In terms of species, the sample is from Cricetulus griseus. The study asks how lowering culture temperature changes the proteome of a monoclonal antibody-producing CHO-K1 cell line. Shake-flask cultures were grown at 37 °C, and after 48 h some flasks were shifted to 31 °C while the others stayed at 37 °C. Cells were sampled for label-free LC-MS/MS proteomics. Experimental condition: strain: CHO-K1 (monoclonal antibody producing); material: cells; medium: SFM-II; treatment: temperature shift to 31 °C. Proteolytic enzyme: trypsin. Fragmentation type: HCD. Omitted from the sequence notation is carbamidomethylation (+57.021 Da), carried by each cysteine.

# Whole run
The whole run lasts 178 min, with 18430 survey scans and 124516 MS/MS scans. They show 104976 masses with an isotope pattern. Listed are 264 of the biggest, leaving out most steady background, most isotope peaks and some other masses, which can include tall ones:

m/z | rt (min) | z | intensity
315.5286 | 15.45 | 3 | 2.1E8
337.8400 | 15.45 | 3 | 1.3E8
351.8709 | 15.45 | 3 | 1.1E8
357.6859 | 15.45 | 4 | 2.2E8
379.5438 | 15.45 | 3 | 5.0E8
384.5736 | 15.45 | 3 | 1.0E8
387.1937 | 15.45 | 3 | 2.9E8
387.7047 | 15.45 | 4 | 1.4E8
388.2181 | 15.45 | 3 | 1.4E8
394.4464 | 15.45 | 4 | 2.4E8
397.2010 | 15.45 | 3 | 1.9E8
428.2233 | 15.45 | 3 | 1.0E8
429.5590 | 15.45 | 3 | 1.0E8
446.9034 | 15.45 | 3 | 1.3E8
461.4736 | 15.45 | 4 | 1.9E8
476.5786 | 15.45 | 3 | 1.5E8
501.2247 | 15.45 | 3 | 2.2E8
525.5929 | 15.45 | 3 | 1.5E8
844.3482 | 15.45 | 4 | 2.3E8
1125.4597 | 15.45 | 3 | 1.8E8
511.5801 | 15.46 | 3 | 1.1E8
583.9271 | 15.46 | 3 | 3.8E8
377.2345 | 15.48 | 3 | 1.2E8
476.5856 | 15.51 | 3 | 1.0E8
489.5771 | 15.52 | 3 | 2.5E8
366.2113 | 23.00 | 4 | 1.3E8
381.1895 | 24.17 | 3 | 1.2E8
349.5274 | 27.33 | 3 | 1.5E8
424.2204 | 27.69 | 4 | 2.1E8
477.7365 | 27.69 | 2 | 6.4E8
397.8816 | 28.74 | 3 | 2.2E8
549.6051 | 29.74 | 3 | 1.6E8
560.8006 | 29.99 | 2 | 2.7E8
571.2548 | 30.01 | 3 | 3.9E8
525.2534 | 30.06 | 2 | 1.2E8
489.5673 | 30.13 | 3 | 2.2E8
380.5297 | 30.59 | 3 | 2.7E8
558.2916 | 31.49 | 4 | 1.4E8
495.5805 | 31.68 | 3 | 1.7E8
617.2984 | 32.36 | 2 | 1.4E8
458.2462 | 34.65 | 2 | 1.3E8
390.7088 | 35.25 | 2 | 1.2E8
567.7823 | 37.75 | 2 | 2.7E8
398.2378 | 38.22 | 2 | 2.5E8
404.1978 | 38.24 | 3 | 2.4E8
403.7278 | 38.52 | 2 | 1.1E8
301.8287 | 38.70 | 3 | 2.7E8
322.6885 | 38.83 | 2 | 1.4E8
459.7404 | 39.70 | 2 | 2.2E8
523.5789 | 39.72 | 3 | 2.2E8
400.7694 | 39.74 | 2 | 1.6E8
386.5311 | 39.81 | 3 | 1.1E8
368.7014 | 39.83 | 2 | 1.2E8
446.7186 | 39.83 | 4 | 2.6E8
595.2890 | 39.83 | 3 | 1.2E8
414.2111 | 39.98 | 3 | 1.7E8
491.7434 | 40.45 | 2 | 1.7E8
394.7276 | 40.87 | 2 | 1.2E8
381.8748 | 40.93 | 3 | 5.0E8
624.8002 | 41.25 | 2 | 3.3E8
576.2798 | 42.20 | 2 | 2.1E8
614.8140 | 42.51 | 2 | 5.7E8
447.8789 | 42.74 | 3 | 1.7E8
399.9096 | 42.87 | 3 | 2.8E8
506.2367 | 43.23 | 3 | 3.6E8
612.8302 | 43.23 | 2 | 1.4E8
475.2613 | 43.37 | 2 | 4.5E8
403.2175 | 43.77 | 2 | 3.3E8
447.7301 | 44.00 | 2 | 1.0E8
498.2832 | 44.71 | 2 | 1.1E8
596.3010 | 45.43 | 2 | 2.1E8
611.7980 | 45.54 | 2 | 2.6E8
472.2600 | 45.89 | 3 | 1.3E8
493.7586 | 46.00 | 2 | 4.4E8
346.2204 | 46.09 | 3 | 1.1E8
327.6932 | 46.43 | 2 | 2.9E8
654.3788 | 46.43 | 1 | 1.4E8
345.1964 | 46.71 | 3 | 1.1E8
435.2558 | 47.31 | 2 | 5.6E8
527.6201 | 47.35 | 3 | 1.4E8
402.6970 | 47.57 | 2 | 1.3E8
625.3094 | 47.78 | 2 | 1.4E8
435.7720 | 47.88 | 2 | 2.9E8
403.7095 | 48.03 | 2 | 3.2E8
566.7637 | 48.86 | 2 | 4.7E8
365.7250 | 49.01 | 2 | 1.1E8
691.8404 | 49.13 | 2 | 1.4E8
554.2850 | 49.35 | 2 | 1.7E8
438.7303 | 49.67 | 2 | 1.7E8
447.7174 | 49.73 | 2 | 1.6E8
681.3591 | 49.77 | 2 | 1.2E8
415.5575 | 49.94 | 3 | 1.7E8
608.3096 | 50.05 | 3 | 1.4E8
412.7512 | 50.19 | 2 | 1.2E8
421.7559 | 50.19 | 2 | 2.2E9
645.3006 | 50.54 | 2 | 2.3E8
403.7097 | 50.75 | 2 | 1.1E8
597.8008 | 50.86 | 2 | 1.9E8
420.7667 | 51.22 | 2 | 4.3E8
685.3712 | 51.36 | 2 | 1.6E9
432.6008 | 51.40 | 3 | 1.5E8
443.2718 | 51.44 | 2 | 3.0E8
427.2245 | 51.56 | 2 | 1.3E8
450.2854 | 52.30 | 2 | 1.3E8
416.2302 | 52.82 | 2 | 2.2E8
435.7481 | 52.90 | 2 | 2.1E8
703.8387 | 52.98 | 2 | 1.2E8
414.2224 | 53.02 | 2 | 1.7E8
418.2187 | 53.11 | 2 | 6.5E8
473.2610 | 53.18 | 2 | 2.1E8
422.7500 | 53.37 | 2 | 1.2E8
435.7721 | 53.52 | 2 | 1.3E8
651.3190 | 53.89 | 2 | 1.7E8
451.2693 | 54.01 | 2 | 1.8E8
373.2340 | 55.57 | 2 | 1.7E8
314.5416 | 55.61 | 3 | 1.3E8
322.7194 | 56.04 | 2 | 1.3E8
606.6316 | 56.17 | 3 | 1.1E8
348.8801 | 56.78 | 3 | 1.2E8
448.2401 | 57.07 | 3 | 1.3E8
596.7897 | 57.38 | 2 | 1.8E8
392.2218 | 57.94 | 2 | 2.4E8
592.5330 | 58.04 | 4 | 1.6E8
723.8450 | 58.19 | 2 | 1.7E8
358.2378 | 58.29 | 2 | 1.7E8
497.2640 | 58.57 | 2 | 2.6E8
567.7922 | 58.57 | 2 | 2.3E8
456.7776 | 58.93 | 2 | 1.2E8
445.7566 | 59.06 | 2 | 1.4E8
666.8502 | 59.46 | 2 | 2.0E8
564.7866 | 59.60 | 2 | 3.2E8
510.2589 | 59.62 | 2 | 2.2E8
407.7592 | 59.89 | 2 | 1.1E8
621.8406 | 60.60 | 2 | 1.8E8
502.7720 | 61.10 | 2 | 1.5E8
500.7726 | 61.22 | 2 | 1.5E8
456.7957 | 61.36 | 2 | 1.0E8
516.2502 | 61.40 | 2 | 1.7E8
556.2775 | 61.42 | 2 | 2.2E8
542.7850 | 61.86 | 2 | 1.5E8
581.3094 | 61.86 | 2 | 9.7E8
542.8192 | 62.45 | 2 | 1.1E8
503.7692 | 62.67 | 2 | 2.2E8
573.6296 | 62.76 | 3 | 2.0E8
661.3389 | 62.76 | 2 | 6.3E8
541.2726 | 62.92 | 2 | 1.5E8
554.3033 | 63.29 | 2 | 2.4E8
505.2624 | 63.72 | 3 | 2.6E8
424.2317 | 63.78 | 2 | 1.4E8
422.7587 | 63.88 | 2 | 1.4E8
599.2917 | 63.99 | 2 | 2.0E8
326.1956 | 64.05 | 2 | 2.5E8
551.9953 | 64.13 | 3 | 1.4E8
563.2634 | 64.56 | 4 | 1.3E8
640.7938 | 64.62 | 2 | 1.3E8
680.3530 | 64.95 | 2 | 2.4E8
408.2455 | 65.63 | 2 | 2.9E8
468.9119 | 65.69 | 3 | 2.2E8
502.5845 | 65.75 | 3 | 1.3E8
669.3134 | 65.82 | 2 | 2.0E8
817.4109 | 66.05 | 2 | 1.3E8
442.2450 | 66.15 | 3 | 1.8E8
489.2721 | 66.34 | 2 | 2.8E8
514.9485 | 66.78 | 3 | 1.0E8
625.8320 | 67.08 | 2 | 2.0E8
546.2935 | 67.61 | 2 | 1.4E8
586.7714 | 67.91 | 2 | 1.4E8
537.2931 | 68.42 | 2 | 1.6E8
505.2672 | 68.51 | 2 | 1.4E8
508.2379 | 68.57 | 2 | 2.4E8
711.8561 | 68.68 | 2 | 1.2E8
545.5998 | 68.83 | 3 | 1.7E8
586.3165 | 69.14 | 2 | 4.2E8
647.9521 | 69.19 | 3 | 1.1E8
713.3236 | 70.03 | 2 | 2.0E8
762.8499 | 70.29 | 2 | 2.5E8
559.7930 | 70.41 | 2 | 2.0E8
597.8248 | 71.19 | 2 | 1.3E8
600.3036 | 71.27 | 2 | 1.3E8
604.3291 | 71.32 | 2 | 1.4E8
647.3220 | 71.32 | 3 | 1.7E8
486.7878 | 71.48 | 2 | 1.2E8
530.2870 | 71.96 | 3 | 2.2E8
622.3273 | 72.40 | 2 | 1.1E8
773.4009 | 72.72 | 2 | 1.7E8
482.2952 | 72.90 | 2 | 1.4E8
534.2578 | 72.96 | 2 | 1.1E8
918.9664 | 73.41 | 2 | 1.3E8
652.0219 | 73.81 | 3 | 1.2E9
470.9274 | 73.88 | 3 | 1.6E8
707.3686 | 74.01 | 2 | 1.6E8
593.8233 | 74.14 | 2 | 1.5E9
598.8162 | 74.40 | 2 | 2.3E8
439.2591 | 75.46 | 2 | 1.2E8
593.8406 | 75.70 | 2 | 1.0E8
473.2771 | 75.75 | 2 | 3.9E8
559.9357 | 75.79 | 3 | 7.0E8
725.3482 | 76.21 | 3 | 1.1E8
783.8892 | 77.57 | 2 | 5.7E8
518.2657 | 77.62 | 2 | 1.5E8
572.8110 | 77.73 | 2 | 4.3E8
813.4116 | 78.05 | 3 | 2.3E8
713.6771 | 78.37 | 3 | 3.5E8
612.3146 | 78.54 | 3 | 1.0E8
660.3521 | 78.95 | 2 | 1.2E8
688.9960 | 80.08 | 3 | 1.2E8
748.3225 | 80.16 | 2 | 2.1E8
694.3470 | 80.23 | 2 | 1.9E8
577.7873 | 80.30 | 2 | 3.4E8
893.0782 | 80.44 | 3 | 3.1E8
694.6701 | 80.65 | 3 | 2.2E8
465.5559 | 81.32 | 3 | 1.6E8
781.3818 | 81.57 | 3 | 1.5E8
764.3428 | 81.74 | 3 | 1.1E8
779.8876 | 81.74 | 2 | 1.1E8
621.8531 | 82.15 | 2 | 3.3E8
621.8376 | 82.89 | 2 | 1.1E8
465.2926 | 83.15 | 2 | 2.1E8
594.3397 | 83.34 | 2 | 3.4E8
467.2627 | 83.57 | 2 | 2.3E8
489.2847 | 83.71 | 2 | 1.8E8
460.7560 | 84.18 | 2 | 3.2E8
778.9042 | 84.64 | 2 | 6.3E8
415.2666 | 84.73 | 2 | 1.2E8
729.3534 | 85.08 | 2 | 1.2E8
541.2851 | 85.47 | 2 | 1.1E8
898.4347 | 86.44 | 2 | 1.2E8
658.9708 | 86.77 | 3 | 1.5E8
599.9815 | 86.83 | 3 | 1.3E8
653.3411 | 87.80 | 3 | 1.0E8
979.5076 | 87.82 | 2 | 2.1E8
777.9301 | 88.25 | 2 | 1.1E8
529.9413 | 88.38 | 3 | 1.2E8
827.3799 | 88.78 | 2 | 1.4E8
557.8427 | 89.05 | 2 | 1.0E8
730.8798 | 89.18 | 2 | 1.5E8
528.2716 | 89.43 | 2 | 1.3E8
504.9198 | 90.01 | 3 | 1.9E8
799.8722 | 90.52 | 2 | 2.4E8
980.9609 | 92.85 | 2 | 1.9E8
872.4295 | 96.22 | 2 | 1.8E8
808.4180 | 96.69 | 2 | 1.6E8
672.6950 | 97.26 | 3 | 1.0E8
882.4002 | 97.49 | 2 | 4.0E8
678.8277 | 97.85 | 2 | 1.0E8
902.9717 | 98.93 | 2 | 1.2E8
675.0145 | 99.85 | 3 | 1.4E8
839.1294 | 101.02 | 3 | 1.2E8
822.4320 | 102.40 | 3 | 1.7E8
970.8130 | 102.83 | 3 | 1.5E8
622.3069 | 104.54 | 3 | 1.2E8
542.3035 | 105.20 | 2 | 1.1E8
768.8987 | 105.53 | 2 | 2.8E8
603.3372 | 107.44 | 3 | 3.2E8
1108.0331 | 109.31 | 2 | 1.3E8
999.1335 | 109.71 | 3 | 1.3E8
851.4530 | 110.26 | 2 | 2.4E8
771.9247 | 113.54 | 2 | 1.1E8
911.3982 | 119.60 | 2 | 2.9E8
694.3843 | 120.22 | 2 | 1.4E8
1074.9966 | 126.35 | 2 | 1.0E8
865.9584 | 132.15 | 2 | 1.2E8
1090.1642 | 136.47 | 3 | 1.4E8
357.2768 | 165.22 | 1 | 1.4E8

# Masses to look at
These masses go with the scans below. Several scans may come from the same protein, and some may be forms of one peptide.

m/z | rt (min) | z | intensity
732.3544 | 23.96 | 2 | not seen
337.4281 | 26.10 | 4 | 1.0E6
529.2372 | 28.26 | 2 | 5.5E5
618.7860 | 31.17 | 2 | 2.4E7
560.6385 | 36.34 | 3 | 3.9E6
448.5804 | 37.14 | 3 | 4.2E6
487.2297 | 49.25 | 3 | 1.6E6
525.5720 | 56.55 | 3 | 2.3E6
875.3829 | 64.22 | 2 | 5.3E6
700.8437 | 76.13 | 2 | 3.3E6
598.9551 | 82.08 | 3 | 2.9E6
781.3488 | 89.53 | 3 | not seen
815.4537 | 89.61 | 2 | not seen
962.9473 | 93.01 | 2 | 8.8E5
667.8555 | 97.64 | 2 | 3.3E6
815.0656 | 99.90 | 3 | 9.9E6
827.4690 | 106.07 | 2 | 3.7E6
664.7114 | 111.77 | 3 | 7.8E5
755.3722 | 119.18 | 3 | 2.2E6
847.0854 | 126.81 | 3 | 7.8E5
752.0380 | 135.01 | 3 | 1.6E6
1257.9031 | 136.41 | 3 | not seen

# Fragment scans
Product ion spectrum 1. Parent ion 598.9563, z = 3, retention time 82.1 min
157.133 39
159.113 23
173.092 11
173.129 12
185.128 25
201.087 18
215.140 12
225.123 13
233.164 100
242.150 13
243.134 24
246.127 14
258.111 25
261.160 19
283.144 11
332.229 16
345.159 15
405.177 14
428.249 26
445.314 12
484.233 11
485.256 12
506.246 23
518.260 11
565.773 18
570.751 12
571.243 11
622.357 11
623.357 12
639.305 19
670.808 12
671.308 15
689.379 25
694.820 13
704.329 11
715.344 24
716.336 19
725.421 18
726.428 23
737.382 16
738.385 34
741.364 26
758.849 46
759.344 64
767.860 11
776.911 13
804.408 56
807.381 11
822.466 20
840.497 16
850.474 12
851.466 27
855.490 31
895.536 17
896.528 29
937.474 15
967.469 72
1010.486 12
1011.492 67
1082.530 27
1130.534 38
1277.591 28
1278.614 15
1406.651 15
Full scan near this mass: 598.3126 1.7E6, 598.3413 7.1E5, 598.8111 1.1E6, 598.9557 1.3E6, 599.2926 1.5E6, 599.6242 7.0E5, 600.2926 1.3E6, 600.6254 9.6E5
Interpreted peaks: 233.164: a2+; 261.160: b2+; 332.229: y3+; 405.177: int QEF; 428.249: int ELGK; 445.314: y4+; 484.233: y8++; 518.260: b4+; 565.773: y9++; 639.305: y10++; 689.379: y6+; 694.820: y11-H2O++; 758.849: y12-H2O++; 759.344: y12-NH3++; 767.860: y12++; 804.408: y7+; 967.469: y8+; 1130.534: y9+; 1277.591: y10+; 1406.651: y11+
Likeliest peptide: FLQEFYYDDELGKK
Confidence: very strong
From: DNA replication licensing factor MCM7 (Mcm7, A0A8C2MVH8)

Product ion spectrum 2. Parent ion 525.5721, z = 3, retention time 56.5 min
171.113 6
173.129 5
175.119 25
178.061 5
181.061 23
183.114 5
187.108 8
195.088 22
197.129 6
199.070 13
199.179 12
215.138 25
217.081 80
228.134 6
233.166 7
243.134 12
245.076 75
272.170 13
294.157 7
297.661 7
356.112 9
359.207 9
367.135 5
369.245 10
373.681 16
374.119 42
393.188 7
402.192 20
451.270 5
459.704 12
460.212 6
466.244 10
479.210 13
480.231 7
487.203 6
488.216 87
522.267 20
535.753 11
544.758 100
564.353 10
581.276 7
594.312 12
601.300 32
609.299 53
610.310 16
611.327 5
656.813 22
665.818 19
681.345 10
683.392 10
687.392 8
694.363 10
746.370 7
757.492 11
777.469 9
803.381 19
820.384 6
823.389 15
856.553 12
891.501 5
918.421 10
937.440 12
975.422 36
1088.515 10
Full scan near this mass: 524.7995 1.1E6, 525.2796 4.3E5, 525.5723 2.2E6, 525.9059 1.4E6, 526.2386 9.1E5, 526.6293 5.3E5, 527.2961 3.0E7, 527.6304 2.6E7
Interpreted peaks: 171.113: int LG; 175.119: y1+; 195.088: int GH; 215.138: int EL-CO; 217.081: a2+; 243.134: int EL; 245.076: b2+; 272.170: y2+; 356.112: b3-H2O+; 359.207: y3+; 367.135: int GDGH; 373.681: y6++; 374.119: b3+; 393.188: y7-H2O++; 402.192: y7++; 459.704: y8++; 479.210: y9-H2O++; 487.203: b4+; 488.216: y9++; 522.267: y4+; 535.753: y10-H2O++; 544.758: y10++; 601.300: y11++; 609.299: y5+; 656.813: y12-H2O++; 665.818: y12++; 803.381: y7+; 975.422: y9+; 1088.515: y10+
Likeliest peptide: DEELLGDGHSYSPR
Confidence: very strong
From: Proteasome subunit beta (Psmb4, G3H303)

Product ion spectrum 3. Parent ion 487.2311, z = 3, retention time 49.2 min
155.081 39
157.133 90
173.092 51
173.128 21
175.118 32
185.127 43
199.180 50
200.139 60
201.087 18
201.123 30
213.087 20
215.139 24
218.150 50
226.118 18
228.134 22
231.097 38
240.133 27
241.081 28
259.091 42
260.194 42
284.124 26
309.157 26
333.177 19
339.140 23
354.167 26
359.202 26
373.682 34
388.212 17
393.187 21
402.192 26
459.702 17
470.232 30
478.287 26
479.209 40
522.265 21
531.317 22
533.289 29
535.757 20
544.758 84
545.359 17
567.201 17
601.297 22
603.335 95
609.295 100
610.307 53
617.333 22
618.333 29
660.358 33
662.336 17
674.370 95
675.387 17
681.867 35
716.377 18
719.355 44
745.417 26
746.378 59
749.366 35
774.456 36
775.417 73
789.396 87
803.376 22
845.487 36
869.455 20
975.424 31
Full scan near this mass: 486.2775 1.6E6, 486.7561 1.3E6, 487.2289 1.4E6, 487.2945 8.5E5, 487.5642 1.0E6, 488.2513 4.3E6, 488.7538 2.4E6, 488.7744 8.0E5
Compared with scan 2, this peptide measures about 115.02 Da lighter. Recurring here: that scan's y5+, y6++, y7+, y7++, y8++, y9+, y10++ and y11++. Moved by the same mass: that scan's b3+ to 259.091 (b2+ here).
Interpreted peaks: 175.118: y1+; 231.097: a2+; 241.081: b2-H2O+; 259.091: b2+; 354.167: b3-H2O+; 359.202: y3+; 373.682: y6++; 393.187: y7-H2O++; 402.192: y7++; 459.702: y8++; 479.209: y9-H2O++; 522.265: y4+; 535.757: y10-H2O++; 544.758: y10++; 601.297: y11++; 609.295: y5+; 803.376: y7+; 975.424: y9+
Likeliest peptide: EELLGDGHSYSPR
Confidence: very strong
From: Proteasome subunit beta (Psmb4, G3H303)

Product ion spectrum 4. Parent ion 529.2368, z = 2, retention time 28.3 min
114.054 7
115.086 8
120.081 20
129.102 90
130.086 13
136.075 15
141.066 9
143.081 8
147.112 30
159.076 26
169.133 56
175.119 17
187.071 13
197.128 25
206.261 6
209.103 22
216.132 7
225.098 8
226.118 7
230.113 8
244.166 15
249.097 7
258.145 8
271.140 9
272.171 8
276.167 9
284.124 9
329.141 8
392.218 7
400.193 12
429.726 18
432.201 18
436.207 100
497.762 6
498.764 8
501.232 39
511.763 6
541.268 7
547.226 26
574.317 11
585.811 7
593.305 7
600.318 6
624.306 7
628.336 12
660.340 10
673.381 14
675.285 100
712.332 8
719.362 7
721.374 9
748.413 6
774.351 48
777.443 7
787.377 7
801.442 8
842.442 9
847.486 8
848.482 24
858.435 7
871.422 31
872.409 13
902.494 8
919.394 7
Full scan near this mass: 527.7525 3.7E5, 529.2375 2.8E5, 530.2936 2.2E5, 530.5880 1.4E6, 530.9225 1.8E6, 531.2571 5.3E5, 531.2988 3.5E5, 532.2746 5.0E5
Interpreted peaks: 159.076: a2+; 175.119: y1+; 187.071: b2+; 272.171: y2+; 284.124: b3+; 329.141: y5-H2O++; 432.201: y3+; 436.207: y7++; 547.226: y4+; 675.285: y5+; 774.351: y6+
Likeliest peptide: DAPVQDCPR
Confidence: very strong
From: Programmed cell death protein 2-like isoform X6 (Pdcd2l, A0A9J7GJH9)

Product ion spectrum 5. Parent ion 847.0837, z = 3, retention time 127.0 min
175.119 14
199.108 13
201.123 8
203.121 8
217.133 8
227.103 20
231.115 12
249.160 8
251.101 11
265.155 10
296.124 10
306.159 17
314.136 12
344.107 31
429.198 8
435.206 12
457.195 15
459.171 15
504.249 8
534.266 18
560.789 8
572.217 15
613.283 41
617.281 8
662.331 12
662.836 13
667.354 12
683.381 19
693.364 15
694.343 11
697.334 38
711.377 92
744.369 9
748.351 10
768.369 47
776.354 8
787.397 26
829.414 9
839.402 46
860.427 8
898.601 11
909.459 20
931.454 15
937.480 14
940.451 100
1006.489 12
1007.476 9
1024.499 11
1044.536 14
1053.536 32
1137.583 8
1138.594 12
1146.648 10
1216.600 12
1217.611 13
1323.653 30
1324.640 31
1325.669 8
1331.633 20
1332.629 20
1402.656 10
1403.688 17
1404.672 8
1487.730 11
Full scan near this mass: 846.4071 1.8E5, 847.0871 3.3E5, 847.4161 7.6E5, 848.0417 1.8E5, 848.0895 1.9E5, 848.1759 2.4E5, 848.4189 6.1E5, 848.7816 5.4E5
Interpreted peaks: 175.119: y1+; 199.108: int PT; 201.123: int TV; 227.103: int PE; 296.124: int PES-H2O; 306.159: y2+; 314.136: int PES; 435.206: y3+; 504.249: b9-NH3++; 534.266: y4+; 560.789: b10-NH3++; 613.283: int PESLAD; 662.331: b12++; 662.836: b12++ isotope; 683.381: a6+; 693.364: b6-H2O+; 694.343: b6-NH3+; 697.334: y5+; 711.377: b6+; 768.369: y6+; 839.402: y7+; 937.480: b8+; 940.451: y8+; 1006.489: b9-H2O+; 1007.476: b9-NH3+; 1024.499: b9+; 1053.536: y9+; 1137.583: b10+; 1216.600: y10+; 1217.611: y10+ isotope; 1323.653: b12+; 1331.633: y11+; 1332.629: y11+ isotope; 1402.656: y12+
Likeliest peptide: ERQPTVPESLADYITAAYVEMR
Confidence: very strong
From: DNA replication licensing factor MCM7 (Mcm7, A0A8C2MVH8)

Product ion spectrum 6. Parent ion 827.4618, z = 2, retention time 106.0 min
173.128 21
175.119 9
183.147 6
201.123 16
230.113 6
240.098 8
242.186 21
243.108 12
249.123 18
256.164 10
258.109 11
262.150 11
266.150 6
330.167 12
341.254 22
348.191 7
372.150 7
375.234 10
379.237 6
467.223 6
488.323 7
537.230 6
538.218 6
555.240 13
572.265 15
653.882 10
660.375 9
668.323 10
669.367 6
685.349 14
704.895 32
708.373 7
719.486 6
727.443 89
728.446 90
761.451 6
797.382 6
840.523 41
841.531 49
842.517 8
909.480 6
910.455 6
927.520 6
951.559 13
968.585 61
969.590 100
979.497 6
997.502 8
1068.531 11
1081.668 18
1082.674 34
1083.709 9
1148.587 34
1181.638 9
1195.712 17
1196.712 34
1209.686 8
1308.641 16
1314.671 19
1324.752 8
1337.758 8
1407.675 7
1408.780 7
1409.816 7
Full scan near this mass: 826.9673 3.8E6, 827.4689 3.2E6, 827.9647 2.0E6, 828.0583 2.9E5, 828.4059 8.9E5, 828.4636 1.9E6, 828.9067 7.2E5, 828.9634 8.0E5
Interpreted peaks: 173.128: a2+; 175.119: y1+; 201.123: b2+; 256.164: int AAL; 262.150: y2+; 330.167: b3+; 372.150: int EQN; 375.234: y3+; 488.323: y4+; 555.240: b5-NH3+; 572.265: b5+; 668.323: b6-NH3+; 685.349: b6+; 727.443: y7+; 728.446: y7+ isotope; 840.523: y8+; 841.531: y8+ isotope; 951.559: y9-NH3+; 968.585: y9+; 969.590: y9+ isotope; 1081.668: y10+; 1082.674: y10+ isotope; 1148.587: b11-NH3+; 1195.712: y11+; 1196.712: y11+ isotope
Likeliest peptide: SLEQNIQLPAALLSR picked at isotope +1
Confidence: strong
From: DNA replication licensing factor MCM7 (Mcm7, A0A8C2MVH8)

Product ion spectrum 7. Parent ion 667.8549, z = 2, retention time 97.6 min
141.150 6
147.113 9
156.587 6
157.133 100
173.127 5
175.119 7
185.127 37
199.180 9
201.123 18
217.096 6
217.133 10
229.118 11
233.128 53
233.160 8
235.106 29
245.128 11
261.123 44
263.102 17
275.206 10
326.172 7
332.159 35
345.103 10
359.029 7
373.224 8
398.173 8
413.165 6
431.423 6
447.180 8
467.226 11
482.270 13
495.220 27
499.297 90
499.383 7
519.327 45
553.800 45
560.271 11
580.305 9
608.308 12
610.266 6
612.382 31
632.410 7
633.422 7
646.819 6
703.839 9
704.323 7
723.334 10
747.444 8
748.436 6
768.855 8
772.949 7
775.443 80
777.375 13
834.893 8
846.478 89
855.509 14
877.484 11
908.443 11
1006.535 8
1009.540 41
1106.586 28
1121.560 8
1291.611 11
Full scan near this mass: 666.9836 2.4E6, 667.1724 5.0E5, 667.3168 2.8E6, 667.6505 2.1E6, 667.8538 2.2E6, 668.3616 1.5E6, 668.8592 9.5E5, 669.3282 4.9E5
Interpreted peaks: 175.119: y1+; 201.123: a2+; 229.118: b2+; 233.128: int PY-CO; 235.106: int YA; 261.123: int PY; 326.172: b3+; 332.159: int PYA; 482.270: y4-NH3+; 495.220: int PYAY; 499.297: y4+; 553.800: y9++; 560.271: b5+; 608.308: int PYAYI; 612.382: y5+; 723.334: b6+; 775.443: y6+; 846.478: y7+; 1009.540: y8+; 1106.586: y9+
Likeliest peptide: LDPYAYIPLNR
Confidence: very strong
From: RRP12-like protein (I79_003416, G3GZW7)

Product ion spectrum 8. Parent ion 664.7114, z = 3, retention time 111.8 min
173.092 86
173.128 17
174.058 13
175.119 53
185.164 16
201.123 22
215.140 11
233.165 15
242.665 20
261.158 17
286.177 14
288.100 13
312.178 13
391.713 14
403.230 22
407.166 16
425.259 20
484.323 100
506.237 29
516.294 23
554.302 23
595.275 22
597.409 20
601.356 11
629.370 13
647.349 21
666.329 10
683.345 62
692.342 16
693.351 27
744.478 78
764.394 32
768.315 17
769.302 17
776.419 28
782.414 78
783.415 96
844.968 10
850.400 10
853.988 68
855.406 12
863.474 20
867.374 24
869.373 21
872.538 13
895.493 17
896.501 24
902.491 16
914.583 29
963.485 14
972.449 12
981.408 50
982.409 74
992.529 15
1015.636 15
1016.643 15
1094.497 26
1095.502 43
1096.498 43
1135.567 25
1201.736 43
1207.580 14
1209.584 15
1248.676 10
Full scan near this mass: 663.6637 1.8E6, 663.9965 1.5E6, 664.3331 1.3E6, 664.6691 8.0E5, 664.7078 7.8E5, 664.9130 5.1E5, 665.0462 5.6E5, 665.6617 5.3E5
Interpreted peaks: 173.092: b2+; 175.119: y1+; 242.665: y4++; 286.177: b3+; 407.166: int PGDH; 484.323: y4+; 506.237: int PGDHV; 597.409: y5+; 692.342: b7+; 744.478: y6+; 844.968: y16-H2O++; 853.988: y16++; 914.583: y8+; 1015.636: y9+; 1016.643: y9+ isotope; 1135.567: b12+; 1201.736: y11+; 1248.676: b13+
Likeliest peptide: TALPGDHVSVTGIFLPVLR
Confidence: very strong
From: DNA replication licensing factor MCM7 (Mcm7, A0A8C2MVH8)
Another precursor seems to contribute: THNLEPYFESFINNLR (3+, m/z 665.32): 516.294: y4+; 629.370: y5+; 855.406: b7+; 863.474: y7+

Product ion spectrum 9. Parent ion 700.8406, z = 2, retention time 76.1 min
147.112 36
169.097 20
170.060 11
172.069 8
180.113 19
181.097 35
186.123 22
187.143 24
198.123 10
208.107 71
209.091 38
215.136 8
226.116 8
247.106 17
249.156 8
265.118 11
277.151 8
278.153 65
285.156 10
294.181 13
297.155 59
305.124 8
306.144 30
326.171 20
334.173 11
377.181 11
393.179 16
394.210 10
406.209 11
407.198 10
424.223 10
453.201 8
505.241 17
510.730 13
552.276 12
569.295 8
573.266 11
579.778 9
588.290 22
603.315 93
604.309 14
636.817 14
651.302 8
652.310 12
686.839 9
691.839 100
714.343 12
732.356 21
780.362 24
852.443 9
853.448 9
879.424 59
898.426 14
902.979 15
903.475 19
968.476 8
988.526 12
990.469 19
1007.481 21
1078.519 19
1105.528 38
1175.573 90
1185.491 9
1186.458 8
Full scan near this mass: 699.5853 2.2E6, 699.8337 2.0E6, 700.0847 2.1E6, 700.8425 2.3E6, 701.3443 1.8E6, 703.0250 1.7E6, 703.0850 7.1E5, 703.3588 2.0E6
Interpreted peaks: 147.112: y1+; 169.097: int PA; 198.123: a2+; 208.107: b2-H2O+; 209.091: b2-NH3+; 226.116: b2+; 278.153: y2+; 297.155: int PAQ; 306.144: b3-NH3+; 326.171: int PLD; 377.181: b4-NH3+; 393.179: y3+; 394.210: b4+; 505.241: b5-NH3+; 573.266: int PAQFE; 579.778: y10-NH3++; 588.290: y10++; 603.315: y5+; 636.817: y11++; 652.310: b6-NH3+; 691.839: prec-H2O++; 714.343: y6-H2O+; 732.356: y6+; 780.362: b7-H2O+; 879.424: y7+; 1007.481: y8+; 1078.519: y9+; 1105.528: b10-H2O+; 1175.573: y10+
Likeliest peptide: QPPAQFEPLDMK
Confidence: very strong
From: DNA replication licensing factor MCM7 (Mcm7, A0A8C2MVH8)

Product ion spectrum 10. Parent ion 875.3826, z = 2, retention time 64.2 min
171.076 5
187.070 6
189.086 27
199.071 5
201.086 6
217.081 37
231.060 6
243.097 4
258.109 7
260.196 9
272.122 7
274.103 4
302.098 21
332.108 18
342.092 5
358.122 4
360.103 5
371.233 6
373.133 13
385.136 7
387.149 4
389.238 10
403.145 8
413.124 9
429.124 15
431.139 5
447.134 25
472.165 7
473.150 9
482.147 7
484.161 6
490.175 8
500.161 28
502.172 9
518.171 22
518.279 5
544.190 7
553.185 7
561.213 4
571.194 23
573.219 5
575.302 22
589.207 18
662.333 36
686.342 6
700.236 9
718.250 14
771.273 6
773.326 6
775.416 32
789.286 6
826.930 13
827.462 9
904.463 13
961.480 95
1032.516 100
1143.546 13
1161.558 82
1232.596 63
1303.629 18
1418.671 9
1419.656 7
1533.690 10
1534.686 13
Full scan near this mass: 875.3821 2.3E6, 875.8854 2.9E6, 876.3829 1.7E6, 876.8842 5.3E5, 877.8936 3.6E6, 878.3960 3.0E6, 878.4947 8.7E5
Interpreted peaks: 187.070: int DA; 189.086: a2+; 199.071: b2-H2O+; 201.086: int AE; 217.081: b2+; 231.060: int DD; 258.109: int DAA; 260.196: y2+; 272.122: int AAE; 274.103: int SGE; 302.098: int DDA; 332.108: b3+; 342.092: int EDD-H2O; 360.103: int EDD; 373.133: int DDAA; 387.149: int DAAE; 389.238: y3+; 403.145: int SGEE; 429.124: b4-H2O+; 431.139: int EDDA; 447.134: b4+; 490.175: a5+; 500.161: b5-H2O+; 518.171: b5+; 518.279: y4+; 561.213: a6+; 571.194: b6-H2O+; 575.302: y5+; 589.207: b6+; 662.333: y6+; 700.236: b7-H2O+; 718.250: b7+; 771.273: b8-H2O+; 775.416: y7+; 789.286: b8+; 904.463: y8+; 961.480: y9+; 1032.516: y10+; 1143.546: y11-H2O+; 1161.558: y11+; 1232.596: y12+; 1303.629: y13+; 1418.671: y14+; 1533.690: y15+; 1534.686: y15+ isotope
Likeliest peptide: SEDDAAEAGELSGEELK
Confidence: very strong
From: DNA replication licensing factor MCM7 (Mcm7, A0A8C2MVH8)

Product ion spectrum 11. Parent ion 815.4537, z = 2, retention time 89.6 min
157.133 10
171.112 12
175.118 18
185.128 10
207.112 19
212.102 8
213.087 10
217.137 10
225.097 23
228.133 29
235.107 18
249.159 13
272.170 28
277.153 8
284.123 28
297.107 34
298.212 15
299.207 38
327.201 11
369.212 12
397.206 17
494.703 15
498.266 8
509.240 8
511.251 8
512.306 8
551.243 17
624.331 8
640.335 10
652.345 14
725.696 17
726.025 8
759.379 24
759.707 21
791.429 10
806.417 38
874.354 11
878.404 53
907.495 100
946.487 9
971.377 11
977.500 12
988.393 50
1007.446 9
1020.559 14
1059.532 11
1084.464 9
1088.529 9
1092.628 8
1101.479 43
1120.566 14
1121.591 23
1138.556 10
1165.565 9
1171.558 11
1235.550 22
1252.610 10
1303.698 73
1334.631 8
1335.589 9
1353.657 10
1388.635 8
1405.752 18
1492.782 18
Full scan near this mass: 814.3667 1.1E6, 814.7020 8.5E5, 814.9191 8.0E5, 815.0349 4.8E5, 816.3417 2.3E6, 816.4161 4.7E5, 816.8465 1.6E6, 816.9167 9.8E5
Interpreted peaks: 171.112: b2+; 175.118: y1+; 228.133: b3+; 272.170: y2+; 284.123: int PDA; 299.207: a4+; 327.201: b4+; 397.206: int PDAL; 498.266: y4+; 640.335: y6+; 652.345: y13++; 907.495: y9+; 1303.698: y13+
Likeliest peptide: LGGVPDALPAVAAPEPR
Confidence: strong
From: Programmed cell death protein 2-like isoform X6 (Pdcd2l, A0A9J7GJH9)
Another precursor seems to contribute: AILVDLEPGTM(ox)DSVR (2+, m/z 816.42): 185.128: b2+; 298.212: b3+; 512.306: b5+; 878.404: y8+; 1007.446: y9+; 1235.550: y11+

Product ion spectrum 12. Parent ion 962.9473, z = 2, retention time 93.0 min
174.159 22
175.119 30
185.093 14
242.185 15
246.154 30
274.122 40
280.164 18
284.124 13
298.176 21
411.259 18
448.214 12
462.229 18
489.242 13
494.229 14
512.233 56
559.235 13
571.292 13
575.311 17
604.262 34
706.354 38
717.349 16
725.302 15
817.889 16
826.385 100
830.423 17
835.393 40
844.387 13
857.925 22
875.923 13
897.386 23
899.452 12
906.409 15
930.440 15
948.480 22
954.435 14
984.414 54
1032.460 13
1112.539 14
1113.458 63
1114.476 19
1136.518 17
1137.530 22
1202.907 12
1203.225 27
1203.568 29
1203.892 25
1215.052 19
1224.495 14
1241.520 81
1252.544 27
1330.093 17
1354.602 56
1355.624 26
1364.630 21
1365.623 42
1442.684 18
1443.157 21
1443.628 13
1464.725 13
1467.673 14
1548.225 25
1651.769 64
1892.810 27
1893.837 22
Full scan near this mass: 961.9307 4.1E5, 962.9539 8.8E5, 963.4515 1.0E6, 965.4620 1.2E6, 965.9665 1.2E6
Interpreted peaks: 175.119: y1+; 274.122: b2+; 280.164: int PSL-H2O; 298.176: int PSL; 411.259: int PSLL; 494.229: y4+; 571.292: b5+; 725.302: y6+; 826.385: y15++; 897.386: y8+; 906.409: y16++; 954.435: prec-NH3++; 984.414: y9+; 1113.458: y10+; 1224.495: y11-NH3+; 1241.520: y11+; 1354.602: y12+; 1467.673: y13+; 1651.769: y15+
Likeliest peptide: LCPSLLQESATCAFGDR
Confidence: very strong
From: tRNA-dihydrouridine(47) synthase [NAD(P)(+)] (Dus3l, A0A9J7FZ33)

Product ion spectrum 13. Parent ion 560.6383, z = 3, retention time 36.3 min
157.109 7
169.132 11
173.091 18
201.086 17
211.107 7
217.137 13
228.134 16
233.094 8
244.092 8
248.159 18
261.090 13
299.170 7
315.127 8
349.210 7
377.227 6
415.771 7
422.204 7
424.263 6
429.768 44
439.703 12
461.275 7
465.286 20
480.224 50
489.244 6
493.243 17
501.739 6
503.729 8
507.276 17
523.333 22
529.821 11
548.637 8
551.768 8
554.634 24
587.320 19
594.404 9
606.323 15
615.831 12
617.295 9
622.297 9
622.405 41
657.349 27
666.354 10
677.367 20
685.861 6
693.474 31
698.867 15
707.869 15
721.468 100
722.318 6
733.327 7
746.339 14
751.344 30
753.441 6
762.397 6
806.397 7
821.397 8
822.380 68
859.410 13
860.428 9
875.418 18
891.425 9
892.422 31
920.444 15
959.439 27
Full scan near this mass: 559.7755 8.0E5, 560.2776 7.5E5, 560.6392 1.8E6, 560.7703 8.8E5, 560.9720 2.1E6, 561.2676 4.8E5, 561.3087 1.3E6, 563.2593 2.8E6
Interpreted peaks: 173.091: int AE-CO; 201.086: int AE; 248.159: y2+; 349.210: y3+; 424.263: b4+; 429.768: b8++; 465.286: b9++; 480.224: y9++; 507.276: y5+; 523.333: b5+; 554.634: prec-H2O+++; 587.320: b11++; 594.404: a6+; 615.831: b12++; 622.297: y6+; 622.405: b6+; 657.349: b13-H2O++; 666.354: b13++; 693.474: a7+; 707.869: b14-H2O++; 721.468: b7+; 733.327: y7-H2O+; 751.344: y7+; 762.397: y15++; 822.380: y8+; 959.439: y9+
Likeliest peptide: RPGLVVVHAEDGTTTK
Confidence: very strong
From: ATP synthase F(1) complex subunit delta, mitochondrial (H671_5g15054, A0A061I2Y3)

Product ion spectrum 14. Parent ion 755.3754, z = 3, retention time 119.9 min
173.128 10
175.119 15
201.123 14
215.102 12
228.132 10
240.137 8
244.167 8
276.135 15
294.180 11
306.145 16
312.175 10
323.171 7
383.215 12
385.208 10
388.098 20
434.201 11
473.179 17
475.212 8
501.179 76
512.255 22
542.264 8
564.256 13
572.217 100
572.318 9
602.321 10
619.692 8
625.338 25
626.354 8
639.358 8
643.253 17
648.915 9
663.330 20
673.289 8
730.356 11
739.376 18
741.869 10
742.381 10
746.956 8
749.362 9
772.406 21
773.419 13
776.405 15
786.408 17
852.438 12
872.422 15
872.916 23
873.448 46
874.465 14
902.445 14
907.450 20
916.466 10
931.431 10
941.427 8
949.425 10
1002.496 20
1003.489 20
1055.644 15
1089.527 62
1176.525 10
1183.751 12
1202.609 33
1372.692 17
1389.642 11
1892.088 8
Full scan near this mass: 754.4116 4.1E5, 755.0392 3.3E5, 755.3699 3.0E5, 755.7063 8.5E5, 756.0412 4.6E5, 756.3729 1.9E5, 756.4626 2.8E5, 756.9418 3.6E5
Interpreted peaks: 175.119: y1+; 306.145: b3+; 312.175: y2+; 383.215: y3+; 434.201: b4+; 512.255: y4+; 625.338: y5+; 742.381: y13-NH3++; 749.362: prec-H2O+++; 772.406: y6+; 786.408: y14++; 873.448: y7+; 907.450: y16-NH3++; 1002.496: y8+; 1089.527: y9+; 1202.609: y10+
Likeliest peptide: TGFQQMAQGLLSETFLEAHR
Confidence: very strong
From: DNA replication licensing factor MCM7 (Mcm7, A0A8C2MVH8)

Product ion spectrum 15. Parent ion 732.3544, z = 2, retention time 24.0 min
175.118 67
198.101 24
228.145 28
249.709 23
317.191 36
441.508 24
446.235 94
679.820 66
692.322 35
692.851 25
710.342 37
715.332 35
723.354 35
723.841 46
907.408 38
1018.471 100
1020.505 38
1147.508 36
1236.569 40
Interpreted peaks: 175.118: y1+; 228.145: b2+; 317.191: y3+; 446.235: y4+; 723.354: prec-H2O++; 723.841: prec-NH3++; 907.408: y9+; 1018.471: b10+; 1020.505: y10+; 1147.508: b11+; 1236.569: y12+
Likeliest peptide: ARSELSGTTDEAAR
Confidence: strong
From: ATP synthase F(1) complex subunit delta, mitochondrial (H671_5g15054, A0A061I2Y3)

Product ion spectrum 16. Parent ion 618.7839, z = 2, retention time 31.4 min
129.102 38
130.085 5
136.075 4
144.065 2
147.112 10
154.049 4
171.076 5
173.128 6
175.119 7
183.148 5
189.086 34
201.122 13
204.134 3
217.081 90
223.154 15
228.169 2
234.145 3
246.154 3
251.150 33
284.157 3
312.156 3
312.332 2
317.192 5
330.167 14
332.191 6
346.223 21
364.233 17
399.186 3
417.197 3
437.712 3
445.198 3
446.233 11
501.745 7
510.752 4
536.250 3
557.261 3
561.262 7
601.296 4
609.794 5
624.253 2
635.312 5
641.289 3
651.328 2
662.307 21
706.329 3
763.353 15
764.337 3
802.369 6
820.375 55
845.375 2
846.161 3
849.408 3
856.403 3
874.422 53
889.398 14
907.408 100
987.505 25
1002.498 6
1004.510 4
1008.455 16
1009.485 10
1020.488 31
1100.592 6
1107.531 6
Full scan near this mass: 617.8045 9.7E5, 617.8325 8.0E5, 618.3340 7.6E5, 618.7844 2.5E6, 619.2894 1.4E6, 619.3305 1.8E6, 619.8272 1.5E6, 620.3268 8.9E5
Relative to scan 15, this peptide measures about 227.14 Da lighter. Shared peaks include that scan's y1+, y3+, y4+, y9+ and y10+.
Interpreted peaks: 173.128: int LS-CO; 175.119: y1+; 189.086: a2+; 201.122: int LS; 217.081: b2+; 246.154: y2+; 312.156: b3-H2O+; 317.192: y3+; 330.167: b3+; 399.186: b4-H2O+; 417.197: b4+; 445.198: y9-H2O++; 446.233: y4+; 501.745: y10-H2O++; 510.752: y10++; 557.261: b6-H2O+; 561.262: y5+; 662.307: y6+; 763.353: y7+; 802.369: y8-H2O+; 820.375: y8+; 889.398: y9-H2O+; 907.408: y9+; 1020.488: y10+
Likeliest peptide: SELSGTTDEAAR
Confidence: very strong
From: ATP synthase F(1) complex subunit delta, mitochondrial (H671_5g15054, A0A061I2Y3)
Another precursor seems to contribute: HLIPAANTGESK (2+, m/z 619.33): 147.112: y1+; 234.145: y2+; 251.150: b2+; 364.233: b3+; 874.422: y9+; 987.505: y10+; 1004.510: b10+; 1100.592: y11+

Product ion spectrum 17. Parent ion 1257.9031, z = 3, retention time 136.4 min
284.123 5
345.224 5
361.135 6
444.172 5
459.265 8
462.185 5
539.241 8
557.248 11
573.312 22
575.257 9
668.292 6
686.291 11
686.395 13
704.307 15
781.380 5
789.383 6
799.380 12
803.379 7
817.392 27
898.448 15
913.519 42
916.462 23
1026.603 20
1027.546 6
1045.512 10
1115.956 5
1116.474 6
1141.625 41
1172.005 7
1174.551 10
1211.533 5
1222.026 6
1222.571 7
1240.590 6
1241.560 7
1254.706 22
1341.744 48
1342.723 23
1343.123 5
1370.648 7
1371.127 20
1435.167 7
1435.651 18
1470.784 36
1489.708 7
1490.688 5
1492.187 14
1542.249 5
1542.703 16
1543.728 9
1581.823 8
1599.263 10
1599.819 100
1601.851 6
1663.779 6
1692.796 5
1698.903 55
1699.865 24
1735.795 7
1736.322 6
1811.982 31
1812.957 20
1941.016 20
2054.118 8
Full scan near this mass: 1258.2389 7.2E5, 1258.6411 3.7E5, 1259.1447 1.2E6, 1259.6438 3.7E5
Interpreted peaks: 284.123: b3-H2O+; 803.379: y7-NH3+; 1115.956: y19++; 1211.533: y10+; 1222.026: y21++; 1371.127: y25++; 1435.651: y26++; 1492.187: y27++; 1542.703: y28++; 1599.263: y29++; 1663.779: y30++; 1735.795: y32++
Likeliest peptide: DSVSGELTLEGGALVLADQ(deam)GVCCIDEFDKMAEADR
Confidence: moderate
From: DNA replication licensing factor MCM7 (Mcm7, A0A8C2MVH8), if the peptide is right

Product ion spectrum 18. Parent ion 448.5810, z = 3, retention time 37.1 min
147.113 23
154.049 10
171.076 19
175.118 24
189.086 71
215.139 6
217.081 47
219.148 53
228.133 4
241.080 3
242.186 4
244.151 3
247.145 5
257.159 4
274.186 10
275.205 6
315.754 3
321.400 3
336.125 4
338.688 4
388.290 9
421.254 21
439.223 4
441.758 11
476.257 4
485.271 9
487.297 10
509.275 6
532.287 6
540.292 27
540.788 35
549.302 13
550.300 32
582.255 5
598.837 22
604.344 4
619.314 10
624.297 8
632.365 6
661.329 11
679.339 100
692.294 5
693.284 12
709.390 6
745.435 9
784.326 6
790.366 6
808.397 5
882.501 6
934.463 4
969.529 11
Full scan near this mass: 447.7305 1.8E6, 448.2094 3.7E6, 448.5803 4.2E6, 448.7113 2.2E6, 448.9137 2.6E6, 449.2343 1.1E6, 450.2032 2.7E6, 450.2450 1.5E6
Interpreted peaks: 147.113: y1+; 219.148: a2+; 247.145: b2+; 275.205: y2+; 388.290: y3+; 441.758: y7++; 485.271: y8++; 540.292: y9-H2O++; 540.788: y9-NH3++; 549.302: y9++; 598.837: y10++; 632.365: y5+; 745.435: y6+; 882.501: y7+; 969.529: y8+
Likeliest peptide: FVQSHLEDLKK
Confidence: very strong
From: RRP12-like protein (I79_003416, G3GZW7)

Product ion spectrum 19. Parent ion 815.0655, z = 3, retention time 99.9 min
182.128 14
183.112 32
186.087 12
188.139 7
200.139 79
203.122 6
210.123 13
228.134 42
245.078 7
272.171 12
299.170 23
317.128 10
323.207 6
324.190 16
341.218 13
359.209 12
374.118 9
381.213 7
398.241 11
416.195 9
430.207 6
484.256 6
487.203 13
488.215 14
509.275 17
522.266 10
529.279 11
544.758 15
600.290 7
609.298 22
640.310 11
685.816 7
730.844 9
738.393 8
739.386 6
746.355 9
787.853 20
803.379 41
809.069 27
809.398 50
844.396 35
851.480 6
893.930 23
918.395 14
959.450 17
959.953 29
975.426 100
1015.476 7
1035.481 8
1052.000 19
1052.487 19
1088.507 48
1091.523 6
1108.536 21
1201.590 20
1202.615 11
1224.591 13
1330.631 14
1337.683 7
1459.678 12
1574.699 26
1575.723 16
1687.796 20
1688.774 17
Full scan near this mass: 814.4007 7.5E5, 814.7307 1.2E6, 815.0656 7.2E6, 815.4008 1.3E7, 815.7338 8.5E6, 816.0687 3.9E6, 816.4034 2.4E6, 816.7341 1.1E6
Compared with scan 2, this peptide measures about 868.48 Da heavier. The peaks in common include scan 2's y2+, y4+, y5+, y7+, y9+, y9++, y10+ and y10++. Moved by the same mass, divided by the ion's charge: scan 2's y8++ to 893.930 (y16++ here).
Interpreted peaks: 186.087: int GQ; 200.139: a2+; 210.123: b2-H2O+; 228.134: b2+; 245.078: int DE; 272.171: y2+; 299.170: int LGQ; 317.128: int GQM; 323.207: b3-H2O+; 324.190: b3-NH3+; 341.218: b3+; 374.118: int DEE; 381.213: b4-NH3+; 398.241: b4+; 416.195: int GQMV; 487.203: int IDEE; 488.215: y9++; 509.275: b5-NH3+; 522.266: y4+; 544.758: y10++; 609.298: y5+; 640.310: b6-NH3+; 738.393: b7-H2O+; 739.386: b7-NH3+; 746.355: y6+; 787.853: y14++; 803.379: y7+; 809.069: prec-H2O+++; 809.398: prec-NH3+++; 844.396: y15++; 851.480: b8-H2O+; 893.930: y16++; 918.395: y8+; 959.450: y17++; 959.953: y17++ isotope; 975.426: y9+; 1052.000: y19++; 1088.507: y10+; 1108.536: y20++; 1201.590: y11+; 1224.591: b11-H2O+; 1330.631: y12+; 1337.683: b12-H2O+; 1459.678: y13+; 1574.699: y14+; 1687.796: y15+
Likeliest peptide: QVLGQMVIDEELLGDGHSYSPR
Confidence: very strong
From: Proteasome subunit beta (Psmb4, G3H303)

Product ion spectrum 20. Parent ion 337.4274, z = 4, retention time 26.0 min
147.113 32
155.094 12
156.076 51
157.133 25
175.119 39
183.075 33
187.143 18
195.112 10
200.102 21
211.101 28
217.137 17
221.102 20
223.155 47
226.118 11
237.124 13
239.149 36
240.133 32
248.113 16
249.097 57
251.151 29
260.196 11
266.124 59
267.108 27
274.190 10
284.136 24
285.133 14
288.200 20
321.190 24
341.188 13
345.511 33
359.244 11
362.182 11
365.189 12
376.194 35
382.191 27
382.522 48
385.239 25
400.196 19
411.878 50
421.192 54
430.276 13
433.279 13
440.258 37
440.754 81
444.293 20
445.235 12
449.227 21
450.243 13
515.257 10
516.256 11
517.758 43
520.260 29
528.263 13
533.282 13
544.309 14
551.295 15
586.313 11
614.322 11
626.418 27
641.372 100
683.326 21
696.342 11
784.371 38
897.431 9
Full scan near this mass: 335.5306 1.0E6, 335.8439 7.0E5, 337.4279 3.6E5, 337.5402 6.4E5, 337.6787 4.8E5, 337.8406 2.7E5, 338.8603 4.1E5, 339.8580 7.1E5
Interpreted peaks: 156.076: y1+; 157.133: a2+; 211.101: y3++; 266.124: y2-H2O+; 267.108: y2-NH3+; 284.136: y2+; 345.511: y8+++; 365.189: int VHQ; 400.196: int YVH; 411.878: y10+++; 421.192: y3+; 449.227: y7++; 450.243: b4+; 515.257: int HITY; 517.758: y8++; 520.260: y4+; 683.326: y5+; 784.371: y6+
Likeliest peptide: LAQHITYVHQH
Confidence: very strong
From: DNA replication licensing factor MCM7 (Mcm7, A0A8C2MVH8)

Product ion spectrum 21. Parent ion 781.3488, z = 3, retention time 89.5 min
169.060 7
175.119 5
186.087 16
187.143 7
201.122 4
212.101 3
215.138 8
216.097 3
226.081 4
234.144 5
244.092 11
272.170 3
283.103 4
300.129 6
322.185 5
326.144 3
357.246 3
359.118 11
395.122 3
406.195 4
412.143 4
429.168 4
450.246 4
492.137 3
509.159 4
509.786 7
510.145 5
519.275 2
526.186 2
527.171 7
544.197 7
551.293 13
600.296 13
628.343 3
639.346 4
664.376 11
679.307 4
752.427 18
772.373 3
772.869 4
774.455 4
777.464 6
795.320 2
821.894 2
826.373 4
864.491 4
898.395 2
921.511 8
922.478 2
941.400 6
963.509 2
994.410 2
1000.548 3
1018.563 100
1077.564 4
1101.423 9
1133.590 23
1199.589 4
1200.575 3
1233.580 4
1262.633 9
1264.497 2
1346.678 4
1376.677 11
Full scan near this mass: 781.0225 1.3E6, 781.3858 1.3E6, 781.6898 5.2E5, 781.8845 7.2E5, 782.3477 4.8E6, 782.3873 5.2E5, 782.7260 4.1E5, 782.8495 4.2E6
Interpreted peaks: 234.144: y2+; 406.195: y4+; 519.275: y5+; 639.346: b7+; 679.307: y6+; 752.427: b8+; 795.320: y13++; 826.373: y7+; 941.400: y8+; 1077.564: b11+; 1101.423: y9+; 1264.497: y10+
Likeliest peptide: KGPDGLALPNNYCDFCLGDSK picked at isotope +1
Confidence: strong
From: Double PHD fingers 2 (Dpf2, A0A8C2QLV3)

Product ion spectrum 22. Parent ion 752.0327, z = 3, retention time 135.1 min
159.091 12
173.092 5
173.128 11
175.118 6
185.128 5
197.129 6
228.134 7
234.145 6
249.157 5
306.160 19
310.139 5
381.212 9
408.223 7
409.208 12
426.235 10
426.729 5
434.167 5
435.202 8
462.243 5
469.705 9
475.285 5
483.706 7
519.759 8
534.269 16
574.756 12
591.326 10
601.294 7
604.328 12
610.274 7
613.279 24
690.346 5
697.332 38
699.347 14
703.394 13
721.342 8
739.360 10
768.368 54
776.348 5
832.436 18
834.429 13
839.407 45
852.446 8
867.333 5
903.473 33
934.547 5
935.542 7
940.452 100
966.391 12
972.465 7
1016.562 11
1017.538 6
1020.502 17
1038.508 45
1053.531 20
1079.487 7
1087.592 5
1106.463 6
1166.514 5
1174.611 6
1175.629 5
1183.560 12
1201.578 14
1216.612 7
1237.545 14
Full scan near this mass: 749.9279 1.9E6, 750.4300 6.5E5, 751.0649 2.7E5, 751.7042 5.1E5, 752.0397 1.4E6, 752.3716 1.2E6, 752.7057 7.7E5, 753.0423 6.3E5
Against scan 5, this peptide measures about 285.15 Da lighter. Shared peaks include that scan's y3+, y4+, y5+, y6+, y7+, y8+, y9+ and y10+. Moved by the same mass: that scan's b6+ to 426.235 (b4+ here), b9+ to 739.360 (b7+ here), b10+ to 852.446 (b8+ here), b12+ to 1038.508 (b10+ here).
Interpreted peaks: 173.092: int TA; 175.118: y1+; 185.128: int LA; 197.129: int VP; 306.160: y2+; 310.139: b3-NH3+; 408.223: b4-H2O+; 409.208: b4-NH3+; 426.235: b4+; 435.202: y3+; 534.269: y4+; 613.279: int PESLAD; 697.332: y5+; 721.342: b7-H2O+; 739.360: b7+; 768.368: y6+; 834.429: b8-H2O+; 839.407: y7+; 852.446: b8+; 940.452: y8+; 1020.502: b10-H2O+; 1038.508: b10+; 1053.531: y9+; 1183.560: b11-H2O+; 1201.578: b11+; 1216.612: y10+
Likeliest peptide: QPTVPESLADYITAAYVEMR
Confidence: strong
From: DNA replication licensing factor MCM7 (Mcm7, A0A8C2MVH8)

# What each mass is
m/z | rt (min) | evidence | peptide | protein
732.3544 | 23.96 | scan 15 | ARSELSGTTDEAAR | ATP synthase F(1) complex subunit delta, mitochondrial (A0A061I2Y3)
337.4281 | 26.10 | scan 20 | LAQHITYVHQH | Mcm7
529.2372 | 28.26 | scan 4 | DAPVQDCPR | Pdcd2l
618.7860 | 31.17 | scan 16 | SELSGTTDEAAR | ATP synthase F(1) complex subunit delta, mitochondrial (A0A061I2Y3)
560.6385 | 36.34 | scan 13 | RPGLVVVHAEDGTTTK | ATP synthase F(1) complex subunit delta, mitochondrial (A0A061I2Y3)
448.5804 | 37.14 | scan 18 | FVQSHLEDLKK | RRP12-like protein (G3GZW7)
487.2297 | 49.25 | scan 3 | EELLGDGHSYSPR | Psmb4
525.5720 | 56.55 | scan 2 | DEELLGDGHSYSPR | Psmb4
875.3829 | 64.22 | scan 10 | SEDDAAEAGELSGEELK | Mcm7
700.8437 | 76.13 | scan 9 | QPPAQFEPLDMK | Mcm7
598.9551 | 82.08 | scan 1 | FLQEFYYDDELGKK | Mcm7
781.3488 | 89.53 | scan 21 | KGPDGLALPNNYCDFCLGDSK picked at isotope +1 | Dpf2
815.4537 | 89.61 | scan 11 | LGGVPDALPAVAAPEPR | Pdcd2l
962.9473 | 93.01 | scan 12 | LCPSLLQESATCAFGDR | Dus3l
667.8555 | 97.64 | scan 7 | LDPYAYIPLNR | RRP12-like protein (G3GZW7)
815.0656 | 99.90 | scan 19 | QVLGQMVIDEELLGDGHSYSPR | Psmb4
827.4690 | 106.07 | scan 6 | SLEQNIQLPAALLSR picked at isotope +1 | Mcm7
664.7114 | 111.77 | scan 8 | TALPGDHVSVTGIFLPVLR | Mcm7
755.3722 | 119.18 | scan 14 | TGFQQMAQGLLSETFLEAHR | Mcm7
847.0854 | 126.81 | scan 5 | ERQPTVPESLADYITAAYVEMR | Mcm7
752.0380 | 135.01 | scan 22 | QPTVPESLADYITAAYVEMR | Mcm7
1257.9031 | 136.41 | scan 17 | DSVSGELTLEGGALVLADQ(deam)GVCCIDEFDKMAEADR (uncertain) | Mcm7, if the peptide is right

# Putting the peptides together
- Scans 1, 5, 6, 8, 9, 10, 14, 20 and 22: 9 peptides of DNA replication licensing factor MCM7 (Mcm7, A0A8C2MVH8). These scans cover residues 16-29, 264-302, 309-325, 500-514, 533-543, 546-557 and 568-589 of its 719 residues. Scan 17 may belong here too.
- Scans 2, 3 and 19: 3 peptides of Proteasome subunit beta (Psmb4, G3H303). These scans cover residues 110-131 of its 264 residues.
- Scans 4 and 11: 2 peptides of Programmed cell death protein 2-like isoform X6 (Pdcd2l, A0A9J7GJH9). These scans cover residues 80-88 and 98-114 of its 443 residues.
- Scans 7 and 18: 2 peptides of RRP12-like protein (I79_003416, G3GZW7). These scans cover residues 907-917 and 1341-1351 of its 1390 residues.
- Scans 13, 15 and 16: 3 peptides of ATP synthase F(1) complex subunit delta, mitochondrial (H671_5g15054, A0A061I2Y3). These scans cover residues 120-135 and 176-189 of its 207 residues.